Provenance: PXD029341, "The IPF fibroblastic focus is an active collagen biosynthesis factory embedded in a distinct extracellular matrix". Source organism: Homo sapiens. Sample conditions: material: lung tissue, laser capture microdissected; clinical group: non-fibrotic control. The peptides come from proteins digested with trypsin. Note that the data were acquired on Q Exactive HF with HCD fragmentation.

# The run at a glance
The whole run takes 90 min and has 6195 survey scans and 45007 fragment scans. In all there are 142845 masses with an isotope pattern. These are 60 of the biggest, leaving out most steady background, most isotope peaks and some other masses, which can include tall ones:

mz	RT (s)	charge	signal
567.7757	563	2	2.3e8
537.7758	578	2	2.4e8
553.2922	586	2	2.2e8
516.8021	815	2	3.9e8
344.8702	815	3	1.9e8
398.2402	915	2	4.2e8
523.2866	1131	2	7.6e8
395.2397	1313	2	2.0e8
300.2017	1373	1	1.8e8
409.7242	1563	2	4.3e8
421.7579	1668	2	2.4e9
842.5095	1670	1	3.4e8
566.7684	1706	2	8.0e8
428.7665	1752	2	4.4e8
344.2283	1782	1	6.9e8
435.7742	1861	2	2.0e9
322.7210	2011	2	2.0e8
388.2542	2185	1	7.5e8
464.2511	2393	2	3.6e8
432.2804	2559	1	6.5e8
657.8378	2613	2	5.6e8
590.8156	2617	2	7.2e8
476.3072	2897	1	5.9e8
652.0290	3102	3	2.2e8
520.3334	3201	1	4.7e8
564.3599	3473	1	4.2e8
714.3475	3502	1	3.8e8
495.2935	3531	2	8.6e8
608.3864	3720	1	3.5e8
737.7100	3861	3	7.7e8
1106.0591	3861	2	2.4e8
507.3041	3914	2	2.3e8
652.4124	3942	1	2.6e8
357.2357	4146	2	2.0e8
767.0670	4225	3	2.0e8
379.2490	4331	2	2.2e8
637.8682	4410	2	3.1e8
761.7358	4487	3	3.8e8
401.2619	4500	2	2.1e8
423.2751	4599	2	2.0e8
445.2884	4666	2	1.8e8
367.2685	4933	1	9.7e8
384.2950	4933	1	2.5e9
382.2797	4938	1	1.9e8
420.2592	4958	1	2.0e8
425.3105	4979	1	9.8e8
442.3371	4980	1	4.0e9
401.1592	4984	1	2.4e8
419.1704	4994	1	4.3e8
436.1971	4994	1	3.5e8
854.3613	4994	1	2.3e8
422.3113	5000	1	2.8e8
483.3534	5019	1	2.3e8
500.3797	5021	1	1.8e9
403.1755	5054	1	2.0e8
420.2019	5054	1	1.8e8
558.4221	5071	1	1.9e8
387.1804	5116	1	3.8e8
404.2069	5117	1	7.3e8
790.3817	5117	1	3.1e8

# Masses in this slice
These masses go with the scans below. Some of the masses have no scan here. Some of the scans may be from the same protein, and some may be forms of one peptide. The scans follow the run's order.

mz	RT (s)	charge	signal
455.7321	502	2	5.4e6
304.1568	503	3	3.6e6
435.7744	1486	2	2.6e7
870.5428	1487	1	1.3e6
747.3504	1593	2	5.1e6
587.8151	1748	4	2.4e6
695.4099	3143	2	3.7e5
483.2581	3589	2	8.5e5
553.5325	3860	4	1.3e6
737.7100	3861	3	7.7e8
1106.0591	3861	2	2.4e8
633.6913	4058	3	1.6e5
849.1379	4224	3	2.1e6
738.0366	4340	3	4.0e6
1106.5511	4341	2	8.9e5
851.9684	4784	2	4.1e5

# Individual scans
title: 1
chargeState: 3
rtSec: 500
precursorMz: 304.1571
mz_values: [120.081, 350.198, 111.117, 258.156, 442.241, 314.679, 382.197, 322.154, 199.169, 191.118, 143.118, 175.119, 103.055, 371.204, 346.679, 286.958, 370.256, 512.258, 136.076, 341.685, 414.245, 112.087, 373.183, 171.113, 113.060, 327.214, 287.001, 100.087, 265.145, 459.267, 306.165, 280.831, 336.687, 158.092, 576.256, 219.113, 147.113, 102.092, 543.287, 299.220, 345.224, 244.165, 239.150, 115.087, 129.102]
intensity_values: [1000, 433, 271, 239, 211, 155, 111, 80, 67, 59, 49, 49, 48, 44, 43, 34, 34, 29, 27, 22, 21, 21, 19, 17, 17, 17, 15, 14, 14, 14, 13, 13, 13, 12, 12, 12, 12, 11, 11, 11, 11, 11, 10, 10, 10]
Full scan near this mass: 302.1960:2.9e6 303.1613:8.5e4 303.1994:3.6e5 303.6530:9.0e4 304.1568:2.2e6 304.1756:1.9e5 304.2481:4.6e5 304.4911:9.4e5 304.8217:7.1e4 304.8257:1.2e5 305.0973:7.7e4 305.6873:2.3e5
Peak labels: 175.119: y1 +R; 322.154: y2 +M[+15.9949]; 346.679: y5++ +VRD; 382.197: y6++ +A; 219.113: b2 +FA; 158.092: y1-NH3; 258.156: y2-CH4SO; 373.183: y3-CH4SO; 576.256: y4-NH3; 314.679: y5-CH4SO++; 350.198: y6-CH4SO++; 191.118: a2; 143.118: internal AV-CO; 171.113: internal AV; 327.214: internal AVR; 371.204: internal VRD; 442.241: internal AVRD; 112.087: imm(R-NH3); 120.081: imm(F)
Ranking:
  FAVRDM[+15.9949]R	very strong, 98%

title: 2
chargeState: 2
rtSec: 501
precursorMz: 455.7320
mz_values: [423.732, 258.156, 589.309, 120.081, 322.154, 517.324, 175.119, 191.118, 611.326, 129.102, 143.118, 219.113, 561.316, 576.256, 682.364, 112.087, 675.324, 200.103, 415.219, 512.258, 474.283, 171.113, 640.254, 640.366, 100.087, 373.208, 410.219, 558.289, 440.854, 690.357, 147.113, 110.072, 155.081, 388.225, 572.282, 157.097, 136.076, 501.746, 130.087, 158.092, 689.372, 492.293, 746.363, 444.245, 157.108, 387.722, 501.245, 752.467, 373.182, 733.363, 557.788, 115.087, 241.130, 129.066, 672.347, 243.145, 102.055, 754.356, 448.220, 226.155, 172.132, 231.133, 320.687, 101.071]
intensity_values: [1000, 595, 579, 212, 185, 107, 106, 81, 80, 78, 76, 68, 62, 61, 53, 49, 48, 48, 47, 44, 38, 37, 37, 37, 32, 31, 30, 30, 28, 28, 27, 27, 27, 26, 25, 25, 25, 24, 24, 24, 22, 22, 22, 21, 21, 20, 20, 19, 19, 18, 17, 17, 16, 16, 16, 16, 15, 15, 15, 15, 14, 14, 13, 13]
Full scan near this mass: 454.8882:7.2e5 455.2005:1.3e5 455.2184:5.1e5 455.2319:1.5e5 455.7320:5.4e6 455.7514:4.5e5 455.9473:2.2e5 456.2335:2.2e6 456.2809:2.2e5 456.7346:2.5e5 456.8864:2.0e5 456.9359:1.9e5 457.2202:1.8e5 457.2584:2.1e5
The same neutral mass as scan 1, at another charge and at about the same time. Shared peaks include that scan's b2, y1 and y2.
Peak labels: 175.119: y1 +R; 322.154: y2 +M[+15.9949]; 219.113: b2 +FA; 474.283: b4 +VR; 589.309: b5 +D; 157.108: y1-H2O; 158.092: y1-NH3; 258.156: y2-CH4SO; 373.182: y3-CH4SO; 576.256: y4-NH3; 675.324: y5-NH3; 746.363: y6-NH3; 572.282: b5-NH3; 672.347: b6-CH4SO; 191.118: a2; 561.316: a5; 423.732: precursor-CH4SO++; 112.087: imm(R-NH3); 120.081: imm(F)
Ranking:
  FAVRDM[+15.9949]R	very strong, 99%

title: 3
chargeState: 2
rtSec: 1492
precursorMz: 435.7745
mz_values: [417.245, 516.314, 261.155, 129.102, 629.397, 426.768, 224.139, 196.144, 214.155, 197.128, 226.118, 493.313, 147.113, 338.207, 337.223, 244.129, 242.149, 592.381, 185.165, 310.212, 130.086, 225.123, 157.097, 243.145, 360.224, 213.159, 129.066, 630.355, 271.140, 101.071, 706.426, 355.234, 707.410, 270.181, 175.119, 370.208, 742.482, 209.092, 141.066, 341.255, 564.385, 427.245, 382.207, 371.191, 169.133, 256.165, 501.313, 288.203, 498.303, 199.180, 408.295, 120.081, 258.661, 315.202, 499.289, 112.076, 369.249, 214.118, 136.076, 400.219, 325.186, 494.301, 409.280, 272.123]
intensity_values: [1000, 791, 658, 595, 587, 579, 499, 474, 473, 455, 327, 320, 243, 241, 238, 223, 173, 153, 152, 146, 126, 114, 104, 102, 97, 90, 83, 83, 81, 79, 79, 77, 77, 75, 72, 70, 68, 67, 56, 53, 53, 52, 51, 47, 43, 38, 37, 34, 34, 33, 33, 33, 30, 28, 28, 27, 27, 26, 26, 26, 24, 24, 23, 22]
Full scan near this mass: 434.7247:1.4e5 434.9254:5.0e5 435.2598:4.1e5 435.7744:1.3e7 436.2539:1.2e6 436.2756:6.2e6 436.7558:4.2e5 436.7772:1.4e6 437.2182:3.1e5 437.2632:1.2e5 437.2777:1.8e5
Peak labels: 147.113: y1 +K; 261.155: y2 +N; 360.224: y3 +V; 417.245: y4 +G; 516.314: y5 +V; 258.661: y5++; 629.397: y6 +I; 315.202: y6++; 742.482: y7 +L; 242.149: b2 +QL; 355.234: b3 +I; 129.102: y1-H2O; 130.086: y1-NH3; 243.145: y2-H2O; 244.129: y2-NH3; 400.219: y4-NH3; 499.289: y5-NH3; 224.139: b2-H2O; 225.123: b2-NH3; 337.223: b3-H2O; 338.207: b3-NH3; 493.313: b5-H2O; 494.301: b5-NH3; 592.381: b6-H2O; 706.426: b7-H2O; 707.410: b7-NH3; 101.071: a1; 214.155: a2; 426.768: precursor-H2O++; 157.097: internal VG; 185.165: internal IV-CO; 213.159: internal IV; 214.118: internal VN; 256.165: internal VGV; 270.181: internal IVG; 271.140: internal GVN; 369.249: internal IVGV; 370.208: internal VGVN
Ranking:
  QLIVGVNK	very strong, 98%

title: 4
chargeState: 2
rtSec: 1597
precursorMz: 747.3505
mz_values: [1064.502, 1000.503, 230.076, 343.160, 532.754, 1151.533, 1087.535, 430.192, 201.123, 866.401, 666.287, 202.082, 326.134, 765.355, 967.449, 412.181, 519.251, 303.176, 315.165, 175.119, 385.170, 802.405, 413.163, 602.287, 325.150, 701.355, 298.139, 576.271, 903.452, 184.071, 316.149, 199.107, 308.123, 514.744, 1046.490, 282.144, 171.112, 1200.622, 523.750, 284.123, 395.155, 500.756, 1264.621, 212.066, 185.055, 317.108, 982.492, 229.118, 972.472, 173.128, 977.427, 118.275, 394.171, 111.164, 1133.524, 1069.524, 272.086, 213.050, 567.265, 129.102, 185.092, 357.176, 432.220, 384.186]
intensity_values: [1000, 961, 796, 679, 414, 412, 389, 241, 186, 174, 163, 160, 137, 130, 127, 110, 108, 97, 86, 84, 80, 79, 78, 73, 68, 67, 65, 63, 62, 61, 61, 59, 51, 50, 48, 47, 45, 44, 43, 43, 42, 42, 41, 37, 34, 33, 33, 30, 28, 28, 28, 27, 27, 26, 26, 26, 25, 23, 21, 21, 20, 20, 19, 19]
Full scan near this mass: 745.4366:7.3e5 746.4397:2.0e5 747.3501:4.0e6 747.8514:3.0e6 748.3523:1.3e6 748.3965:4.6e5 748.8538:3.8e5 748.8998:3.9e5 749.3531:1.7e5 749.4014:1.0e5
Peak labels: 175.119: y1 +R; 303.176: y3 +GA; 432.220: y4 +E; 519.251: y5 +S; 666.287: y6 +M[+15.9949]; 765.355: y7 +V; 866.401: y8 +T; 967.449: y9 +T; 1064.502: y10 +P; 532.754: y10++; 1151.533: y11 +S; 576.271: y11++; 1264.621: y12 +L; 230.076: b2 +ND; 343.160: b3 +L; 430.192: b4 +S; 602.287: y6-CH4SO; 701.355: y7-CH4SO; 802.405: y8-CH4SO; 903.452: y9-CH4SO; 1000.503: y10-CH4SO; 1046.490: y10-H2O; 500.756: y10-CH4SO++; 523.750: y10-H2O++; 1087.535: y11-CH4SO; 1133.524: y11-H2O; 567.265: y11-H2O++; 1200.622: y12-CH4SO; 212.066: b2-H2O; 213.050: b2-NH3; 325.150: b3-H2O; 326.134: b3-NH3; 412.181: b4-H2O; 413.163: b4-NH3; 202.082: a2; 315.165: a3; 171.112: internal PT-CO; 173.128: internal LS-CO; 185.092: internal SP; 199.107: internal PT; 201.123: internal LS; 229.118: internal DL; 298.139: internal DLS-H2O; 316.149: internal DLS
Ranking:
  NDLSPTTVM[+15.9949]SEGAR	very strong, 99%

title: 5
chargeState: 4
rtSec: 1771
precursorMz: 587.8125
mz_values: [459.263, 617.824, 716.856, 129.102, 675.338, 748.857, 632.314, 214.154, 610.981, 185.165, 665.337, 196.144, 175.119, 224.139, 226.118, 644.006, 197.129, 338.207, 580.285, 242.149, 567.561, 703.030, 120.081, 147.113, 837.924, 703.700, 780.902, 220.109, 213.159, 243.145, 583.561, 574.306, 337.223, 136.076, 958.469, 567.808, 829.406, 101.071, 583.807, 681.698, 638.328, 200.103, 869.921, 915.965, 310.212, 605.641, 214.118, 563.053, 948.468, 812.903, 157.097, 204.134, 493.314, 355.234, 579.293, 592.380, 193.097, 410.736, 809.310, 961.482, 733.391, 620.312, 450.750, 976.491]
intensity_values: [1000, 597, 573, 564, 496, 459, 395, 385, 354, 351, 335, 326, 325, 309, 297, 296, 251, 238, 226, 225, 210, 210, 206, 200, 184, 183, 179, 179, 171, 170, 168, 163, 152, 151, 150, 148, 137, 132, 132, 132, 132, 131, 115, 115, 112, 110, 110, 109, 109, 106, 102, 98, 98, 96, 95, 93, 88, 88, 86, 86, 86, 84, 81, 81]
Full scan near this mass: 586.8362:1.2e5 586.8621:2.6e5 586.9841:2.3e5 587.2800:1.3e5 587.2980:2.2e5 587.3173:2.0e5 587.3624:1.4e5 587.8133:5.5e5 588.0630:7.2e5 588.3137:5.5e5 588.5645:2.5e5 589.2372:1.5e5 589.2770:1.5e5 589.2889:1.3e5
Peak labels: 175.119: y1 +R; 410.736: y6++; 459.263: y7++ +P; 574.306: y9++ +TE; 617.824: y10++ +S; 675.338: y11++ +D; 748.857: y12++ +M[+15.9949]; 812.903: y13++ +K; 869.921: y14++ +N; 580.285: y14+++; 632.314: y16+++ +GV; 665.337: y17+++ +V; 703.030: y18+++ +I; 242.149: b2 +QL; 355.234: b3 +I; 450.750: y7-NH3++; 716.856: y12-CH4SO++; 780.902: y13-CH4SO++; 837.924: y14-CH4SO++; 224.139: b2-H2O; 337.223: b3-H2O; 338.207: b3-NH3; 493.314: b5-H2O; 592.380: b6-H2O; 101.071: a1; 214.154: a2; 129.102: internal VG-CO; 157.097: internal VG; 185.165: internal IV-CO; 213.159: internal IV; 214.118: internal VN; 243.145: internal NK; 136.076: imm(Y)
Ranking:
  QLIVGVNKM[+15.9949]DSTEPPYSQK[+42.0470]R	moderate, 80%

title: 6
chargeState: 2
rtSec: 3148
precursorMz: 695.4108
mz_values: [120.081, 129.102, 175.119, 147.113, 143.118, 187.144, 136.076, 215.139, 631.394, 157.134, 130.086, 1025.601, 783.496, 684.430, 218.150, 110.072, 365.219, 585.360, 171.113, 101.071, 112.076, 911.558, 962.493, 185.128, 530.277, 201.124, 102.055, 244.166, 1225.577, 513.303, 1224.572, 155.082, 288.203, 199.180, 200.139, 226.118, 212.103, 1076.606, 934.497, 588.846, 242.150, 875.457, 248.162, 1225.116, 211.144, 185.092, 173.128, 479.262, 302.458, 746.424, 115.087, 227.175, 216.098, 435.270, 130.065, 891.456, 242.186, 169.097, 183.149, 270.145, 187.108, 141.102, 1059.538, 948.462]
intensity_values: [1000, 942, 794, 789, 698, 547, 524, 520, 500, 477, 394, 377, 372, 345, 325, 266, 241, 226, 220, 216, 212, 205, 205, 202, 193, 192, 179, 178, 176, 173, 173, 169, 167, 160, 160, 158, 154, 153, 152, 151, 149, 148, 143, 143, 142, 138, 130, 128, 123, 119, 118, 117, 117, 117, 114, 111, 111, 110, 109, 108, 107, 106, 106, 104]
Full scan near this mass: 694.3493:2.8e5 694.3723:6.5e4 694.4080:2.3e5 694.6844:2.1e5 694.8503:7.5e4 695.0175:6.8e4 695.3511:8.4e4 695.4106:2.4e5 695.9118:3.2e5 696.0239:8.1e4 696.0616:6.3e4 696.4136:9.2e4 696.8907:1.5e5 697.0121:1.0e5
Peak labels: 147.113: y1 +K; 218.150: y2 +A; 365.219: y3 +F; 479.262: y4 +N; 934.497: y8; 1076.606: y9 +K[+14.0157]; 215.139: b2 +TL; 585.360: b5 +VK[+14.0157]E; 684.430: b6 +V; 783.496: b7 +V; 911.558: b8 +Q; 1025.601: b9 +N; 513.303: b9++; 129.102: y1-H2O; 130.086: y1-NH3; 200.139: y2-H2O; 201.124: y2-NH3; 187.144: a2; 101.071: imm(Q); 102.055: imm(E); 120.081: imm(F)
Ranking:
  TLVK[+14.0157]EVVQNFAK	strong, 90%

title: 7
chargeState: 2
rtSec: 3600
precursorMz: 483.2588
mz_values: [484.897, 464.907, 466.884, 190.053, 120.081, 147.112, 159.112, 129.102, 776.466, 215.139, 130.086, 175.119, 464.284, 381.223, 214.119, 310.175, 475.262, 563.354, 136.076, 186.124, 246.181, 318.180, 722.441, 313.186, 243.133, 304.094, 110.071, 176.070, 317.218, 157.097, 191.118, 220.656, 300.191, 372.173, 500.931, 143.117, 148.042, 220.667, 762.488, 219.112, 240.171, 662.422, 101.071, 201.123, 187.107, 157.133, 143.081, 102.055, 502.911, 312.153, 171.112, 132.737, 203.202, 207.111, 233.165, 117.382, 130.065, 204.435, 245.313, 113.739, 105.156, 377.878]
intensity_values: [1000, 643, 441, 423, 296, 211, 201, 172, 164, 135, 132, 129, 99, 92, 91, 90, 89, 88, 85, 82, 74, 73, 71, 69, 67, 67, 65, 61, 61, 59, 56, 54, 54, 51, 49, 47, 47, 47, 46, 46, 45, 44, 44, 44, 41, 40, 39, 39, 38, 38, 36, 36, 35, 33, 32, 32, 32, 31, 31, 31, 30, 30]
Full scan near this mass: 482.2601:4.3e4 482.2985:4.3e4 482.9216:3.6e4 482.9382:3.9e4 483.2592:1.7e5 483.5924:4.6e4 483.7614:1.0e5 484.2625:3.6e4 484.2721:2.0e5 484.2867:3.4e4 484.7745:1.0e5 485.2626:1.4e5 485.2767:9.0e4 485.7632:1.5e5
Peak labels: 147.112: y1 +K; 246.181: y2 +V; 317.218: y3 +A; 464.284: y4 +F; 563.354: y5 +V; 662.422: y6 +V; 776.466: y7 +N; 190.053: b1 +[+42.0106]-M[+15.9949]; 304.094: b2 +N; 129.102: y1-H2O; 130.086: y1-NH3; 300.191: y3-NH3; 313.186: internal NVV; 318.180: internal VFA; 120.081: imm(F)
Ranking:
  [+42.0106]-M[+15.9949]NVVFAVK	very strong, 99%

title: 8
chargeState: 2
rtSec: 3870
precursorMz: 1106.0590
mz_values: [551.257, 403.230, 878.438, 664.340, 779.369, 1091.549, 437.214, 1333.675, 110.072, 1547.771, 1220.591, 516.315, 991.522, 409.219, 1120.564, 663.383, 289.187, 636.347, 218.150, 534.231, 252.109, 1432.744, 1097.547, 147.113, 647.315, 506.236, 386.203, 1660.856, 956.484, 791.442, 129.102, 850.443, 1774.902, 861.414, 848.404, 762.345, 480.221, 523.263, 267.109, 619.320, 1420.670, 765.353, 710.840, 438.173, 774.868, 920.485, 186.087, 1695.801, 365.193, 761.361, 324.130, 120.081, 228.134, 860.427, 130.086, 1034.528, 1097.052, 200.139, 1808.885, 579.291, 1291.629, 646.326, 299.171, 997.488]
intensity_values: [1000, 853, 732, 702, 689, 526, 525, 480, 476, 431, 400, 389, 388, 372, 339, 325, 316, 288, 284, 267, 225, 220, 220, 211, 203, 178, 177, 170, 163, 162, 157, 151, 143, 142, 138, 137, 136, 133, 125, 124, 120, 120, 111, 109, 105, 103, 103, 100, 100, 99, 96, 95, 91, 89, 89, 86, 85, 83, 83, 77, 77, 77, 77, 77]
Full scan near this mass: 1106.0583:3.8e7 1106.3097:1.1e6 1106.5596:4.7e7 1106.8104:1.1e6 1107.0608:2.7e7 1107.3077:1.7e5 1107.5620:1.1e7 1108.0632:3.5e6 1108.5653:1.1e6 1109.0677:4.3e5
Peak labels: 147.113: y1 +K; 218.150: y2 +A; 289.187: y3 +A; 403.230: y4 +N; 516.315: y5 +I; 663.383: y6 +F; 791.442: y7 +Q; 920.485: y8 +E; 1034.528: y9 +N; 1091.549: y10 +G; 1220.591: y11 +E; 1333.675: y12 +L; 1432.744: y13 +V; 1547.771: y14 +D; 1660.856: y15 +I; 1774.902: y16 +N; 956.484: y17++ +H; 437.214: b4; 551.257: b5 +N; 664.340: b6 +I; 779.369: b7 +D; 878.438: b8 +V; 991.522: b9 +L; 1120.564: b10 +E; 1291.629: b12 +GN; 1420.670: b13 +E; 710.840: b13++; 774.868: b14++ +Q; 1695.801: b15 +F; 848.404: b15++; 1808.885: b16 +I; 997.488: b18++ +NA; 129.102: y1-H2O; 130.086: y1-NH3; 200.139: y2-H2O; 386.203: y4-NH3; 534.231: b5-NH3; 647.315: b6-NH3; 761.361: b7-H2O; 762.345: b7-NH3; 860.427: b8-H2O; 861.414: b8-NH3; 409.219: a4; 523.263: a5; 636.347: a6; 850.443: a8; 1097.052: precursor-H2O++; 1097.547: precursor-NH3++; 186.087: internal NA; 228.134: internal NI; 252.109: internal HN; 267.109: internal EH; 299.171: internal INA; 324.130: internal GEH; 365.193: internal HNI; 438.173: internal GEHN; 480.221: internal HNID; 110.072: imm(H); 120.081: imm(F)
Ranking:
  LGEHNIDVLEGNEQFINAAK	very strong, 99%

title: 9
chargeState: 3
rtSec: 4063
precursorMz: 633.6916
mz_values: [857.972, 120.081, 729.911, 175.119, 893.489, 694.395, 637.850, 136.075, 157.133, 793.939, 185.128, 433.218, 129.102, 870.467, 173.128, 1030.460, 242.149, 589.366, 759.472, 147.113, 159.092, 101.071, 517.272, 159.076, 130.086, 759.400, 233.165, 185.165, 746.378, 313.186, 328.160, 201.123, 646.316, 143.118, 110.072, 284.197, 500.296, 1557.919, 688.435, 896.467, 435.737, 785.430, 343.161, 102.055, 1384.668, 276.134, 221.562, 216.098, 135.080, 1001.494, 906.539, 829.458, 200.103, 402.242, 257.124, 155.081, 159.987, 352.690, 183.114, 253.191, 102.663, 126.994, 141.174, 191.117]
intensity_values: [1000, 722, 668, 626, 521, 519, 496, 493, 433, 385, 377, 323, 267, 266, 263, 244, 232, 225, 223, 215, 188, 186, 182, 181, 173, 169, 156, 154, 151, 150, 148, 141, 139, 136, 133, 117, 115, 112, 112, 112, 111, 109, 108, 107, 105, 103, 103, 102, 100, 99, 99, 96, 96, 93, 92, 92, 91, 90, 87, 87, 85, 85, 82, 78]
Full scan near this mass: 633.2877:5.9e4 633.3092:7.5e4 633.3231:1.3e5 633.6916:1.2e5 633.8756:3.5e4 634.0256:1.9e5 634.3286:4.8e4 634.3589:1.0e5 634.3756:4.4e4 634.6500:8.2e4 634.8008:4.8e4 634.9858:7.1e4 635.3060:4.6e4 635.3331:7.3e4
Peak labels: 175.119: y1 +R; 637.850: y11++; 694.395: y12++ +I; 729.911: y13++ +A; 793.939: y14++ +Q; 829.458: y15++ +A; 857.972: y16++ +G; 893.489: y17++ +A; 185.128: b2 +LA; 242.149: b3 +G; 313.186: b4 +A; 785.430: y14-NH3++; 157.133: a2; 200.103: internal AQ; 257.124: internal QQ; 328.160: internal AQQ; 101.071: imm(Q); 102.055: imm(E); 120.081: imm(F)
Ranking:
  LAGAQAIFEAQQLAGVRR	strong, 90%

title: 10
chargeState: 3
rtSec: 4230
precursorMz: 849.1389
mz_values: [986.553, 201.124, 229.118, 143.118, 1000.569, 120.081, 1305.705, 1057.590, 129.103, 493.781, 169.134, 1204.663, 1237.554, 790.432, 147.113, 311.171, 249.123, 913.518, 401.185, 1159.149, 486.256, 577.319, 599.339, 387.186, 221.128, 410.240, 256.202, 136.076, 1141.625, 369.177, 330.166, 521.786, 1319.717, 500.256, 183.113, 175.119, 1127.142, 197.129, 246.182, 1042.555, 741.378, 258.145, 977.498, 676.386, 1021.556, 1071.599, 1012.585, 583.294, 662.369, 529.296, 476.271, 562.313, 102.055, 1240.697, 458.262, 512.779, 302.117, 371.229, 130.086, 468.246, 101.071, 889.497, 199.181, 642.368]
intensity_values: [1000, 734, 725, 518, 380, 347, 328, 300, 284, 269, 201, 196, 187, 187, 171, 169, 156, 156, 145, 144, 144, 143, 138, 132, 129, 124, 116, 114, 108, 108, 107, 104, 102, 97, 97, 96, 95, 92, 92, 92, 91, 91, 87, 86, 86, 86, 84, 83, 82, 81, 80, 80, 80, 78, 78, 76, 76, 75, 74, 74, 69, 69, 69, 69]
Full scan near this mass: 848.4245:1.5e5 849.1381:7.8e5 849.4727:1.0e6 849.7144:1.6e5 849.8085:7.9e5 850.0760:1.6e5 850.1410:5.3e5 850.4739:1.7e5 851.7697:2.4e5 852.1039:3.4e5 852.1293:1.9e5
Peak labels: 147.113: y1 +K; 246.182: y2 +V; 476.271: y4 +TE; 577.319: y5 +T; 676.386: y6 +V; 790.432: y7 +N; 889.497: y8 +V; 986.553: y9 +P; 493.781: y9++; 1057.590: y10 +A; 529.296: y10++; 1204.663: y11 +F; 1305.705: y12 +T; 1159.149: y22++; 229.118: b2 +VE; 330.166: b3 +T; 387.186: b4 +G; 486.256: b5 +V; 599.339: b6 +L; 371.229: b7++ +K[+14.0157]; 1042.555: b10 +P[+15.9949]GM; 521.786: b10++; 1141.625: b11 +V; 1240.697: b12 +V; 129.103: y1-H2O; 130.086: y1-NH3; 458.262: y4-H2O; 1071.599: y20-NH3++; 369.177: b4-H2O; 468.246: b5-H2O; 512.779: b10-H2O++; 562.313: b11-H2O++; 662.369: b13-H2O++; 201.124: a2; 169.134: internal PV-CO; 197.129: internal PV; 221.128: internal TF-CO; 249.123: internal TF; 256.202: internal LK[+14.0157]; 258.145: internal TGV; 302.117: internal P[+15.9949]GM; 311.171: internal PVN; 401.185: internal P[+15.9949]GMV; 410.240: internal PVNV; 500.256: internal P[+15.9949]GMVV; 102.055: imm(E); 120.081: imm(F)
Ranking:
  VETGVLK[+14.0157]P[+15.9949]GMVVTFAPVNVTTEVK	moderate, 70%
  VETGVLK[+14.0157]PGM[+15.9949]VVTFAPVNVTTEVK	very weak, 20%
Localization is not certain.

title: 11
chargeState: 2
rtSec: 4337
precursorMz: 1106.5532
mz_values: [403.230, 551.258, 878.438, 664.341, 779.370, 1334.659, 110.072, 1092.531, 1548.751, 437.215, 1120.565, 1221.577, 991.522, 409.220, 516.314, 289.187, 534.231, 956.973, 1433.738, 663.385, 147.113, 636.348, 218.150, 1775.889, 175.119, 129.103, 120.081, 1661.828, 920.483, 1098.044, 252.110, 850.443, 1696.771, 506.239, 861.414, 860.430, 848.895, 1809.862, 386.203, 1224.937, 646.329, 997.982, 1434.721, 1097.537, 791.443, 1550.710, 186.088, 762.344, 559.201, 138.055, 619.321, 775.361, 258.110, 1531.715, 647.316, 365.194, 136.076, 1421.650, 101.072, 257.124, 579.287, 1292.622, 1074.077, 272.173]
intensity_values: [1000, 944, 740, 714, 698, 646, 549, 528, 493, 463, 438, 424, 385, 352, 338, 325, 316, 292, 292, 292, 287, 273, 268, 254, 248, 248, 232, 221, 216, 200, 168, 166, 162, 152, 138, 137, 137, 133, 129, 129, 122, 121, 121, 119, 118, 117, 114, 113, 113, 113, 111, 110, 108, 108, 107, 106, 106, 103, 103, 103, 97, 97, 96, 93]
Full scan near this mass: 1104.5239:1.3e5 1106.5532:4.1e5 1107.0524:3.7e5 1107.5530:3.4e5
Compared with scan 8, this peptide measures about 0.99 Da heavier. Shared peaks include scan 8's y1, y2, y3, y4, y5, y6, y7 and y8. Shifted by that mass, divided by the ion's charge: that scan's b12 to 1292.622, b13 to 1421.650, b14++ to 775.361, b15 to 1696.771, b15++ to 848.895.
Peak labels: 147.113: y1 +K; 218.150: y2 +A; 289.187: y3 +A; 403.230: y4 +N; 516.314: y5 +I; 663.385: y6 +F; 791.443: y7 +Q; 920.483: y8 +E; 1092.531: y10 +GN[+0.9840]; 1221.577: y11 +E; 1334.659: y12 +L; 1433.738: y13 +V; 1548.751: y14 +D; 1661.828: y15 +I; 1775.889: y16 +N; 956.973: y17++ +H; 437.215: b4; 551.258: b5 +N; 664.341: b6 +I; 779.370: b7 +D; 878.438: b8 +V; 991.522: b9 +L; 1120.565: b10 +E; 1292.622: b12 +GN[+0.9840]; 1421.650: b13 +E; 775.361: b14++ +Q; 1696.771: b15 +F; 848.895: b15++; 1809.862: b16 +I; 997.982: b18++ +NA; 129.103: y1-H2O; 386.203: y4-NH3; 534.231: b5-NH3; 646.329: b6-H2O; 647.316: b6-NH3; 762.344: b7-NH3; 860.430: b8-H2O; 861.414: b8-NH3; 1531.715: b14-H2O; 409.220: a4; 636.348: a6; 850.443: a8; 1097.537: precursor-H2O++; 1098.044: precursor-NH3++; 186.088: internal NA; 252.110: internal HN; 257.124: internal NAA; 258.110: internal EQ; 365.194: internal HNI; 101.072: imm(Q); 110.072: imm(H); 120.081: imm(F)
Ranking:
  LGEHNIDVLEGN[+0.9840]EQFINAAK	very strong, 98%

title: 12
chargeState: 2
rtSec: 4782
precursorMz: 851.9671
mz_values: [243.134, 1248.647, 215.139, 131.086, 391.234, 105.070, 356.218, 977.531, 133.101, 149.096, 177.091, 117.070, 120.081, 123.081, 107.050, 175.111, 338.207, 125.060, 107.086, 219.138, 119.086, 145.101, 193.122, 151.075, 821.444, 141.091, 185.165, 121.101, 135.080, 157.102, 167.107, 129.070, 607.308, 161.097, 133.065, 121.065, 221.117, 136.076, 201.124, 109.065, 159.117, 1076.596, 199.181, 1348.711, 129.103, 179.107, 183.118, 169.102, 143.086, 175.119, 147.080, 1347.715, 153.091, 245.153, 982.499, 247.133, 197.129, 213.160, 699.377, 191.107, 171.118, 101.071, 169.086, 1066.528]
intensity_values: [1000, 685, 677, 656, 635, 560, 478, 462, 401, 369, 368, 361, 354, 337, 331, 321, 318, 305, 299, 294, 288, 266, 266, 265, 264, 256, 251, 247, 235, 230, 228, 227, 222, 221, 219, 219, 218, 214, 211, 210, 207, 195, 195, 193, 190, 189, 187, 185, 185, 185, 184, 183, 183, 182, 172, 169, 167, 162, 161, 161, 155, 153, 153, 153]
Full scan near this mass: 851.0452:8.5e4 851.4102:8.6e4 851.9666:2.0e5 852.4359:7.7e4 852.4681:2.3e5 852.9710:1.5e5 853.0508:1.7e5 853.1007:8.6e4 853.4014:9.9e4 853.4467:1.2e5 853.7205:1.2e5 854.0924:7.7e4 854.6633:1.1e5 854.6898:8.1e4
Peak labels: 391.234: y3 +PFK; 607.308: y5 +TD; 821.444: y7 +TI; 977.531: y9 +GV; 1076.596: y10 +V; 1248.647: y12 +GD; 1347.715: y13 +V; 243.134: b2 +EI; 356.218: b3 +L; 129.103: y1-H2O; 338.207: b3-H2O; 215.139: a2; 120.081: imm(F); 1348.711: y13 13C
Ranking:
  EILVGDVGVTITDPFK	very strong, 99%

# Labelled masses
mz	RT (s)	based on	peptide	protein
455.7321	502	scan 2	FAVRDM[+15.9949]R	EEF1A1 (or a close relative)
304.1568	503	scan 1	FAVRDM[+15.9949]R	EEF1A1 (or a close relative)
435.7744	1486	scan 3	QLIVGVNK	EEF1A1 (or a close relative)
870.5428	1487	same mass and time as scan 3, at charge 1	QLIVGVNK	EEF1A1 (or a close relative)
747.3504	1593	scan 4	NDLSPTTVM[+15.9949]SEGAR	BLVRB
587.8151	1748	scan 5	QLIVGVNKM[+15.9949]DSTEPPYSQK[+42.0470]R (uncertain)	EEF1A1 (or a close relative), if the peptide is right
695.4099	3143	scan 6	TLVK[+14.0157]EVVQNFAK	COTL1
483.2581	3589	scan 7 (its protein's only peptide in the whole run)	[+42.0106]-M[+15.9949]NVVFAVK	VPS45 (rests on one peptide)
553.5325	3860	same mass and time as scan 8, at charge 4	LGEHNIDVLEGNEQFINAAK	Trypsin (P00761) of Sus scrofa, a contaminant
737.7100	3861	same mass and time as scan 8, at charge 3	LGEHNIDVLEGNEQFINAAK	Trypsin (P00761) of Sus scrofa, a contaminant
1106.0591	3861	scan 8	LGEHNIDVLEGNEQFINAAK	Trypsin (P00761) of Sus scrofa, a contaminant
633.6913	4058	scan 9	LAGAQAIFEAQQLAGVRR	TBC1D10C
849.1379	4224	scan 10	VETGVLK[+14.0157]P[+15.9949]GMVVTFAPVNVTTEVK (site uncertain)	EEF1A1 (or a close relative)
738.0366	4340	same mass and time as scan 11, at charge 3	LGEHNIDVLEGN[+0.9840]EQFINAAK	Trypsin (P00761) of Sus scrofa, a contaminant
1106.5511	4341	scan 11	LGEHNIDVLEGN[+0.9840]EQFINAAK	Trypsin (P00761) of Sus scrofa, a contaminant
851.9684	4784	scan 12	EILVGDVGVTITDPFK	DSTN

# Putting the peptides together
- Scans 1, 2, 3 and 10: 3 peptides of Elongation factor 1-alpha 1 (EEF1A1, P68104). These scans cover residues 147-154, 267-290 and 424-430 of its 462 residues. Each could also come from a close relative. Scan 5 may belong here too.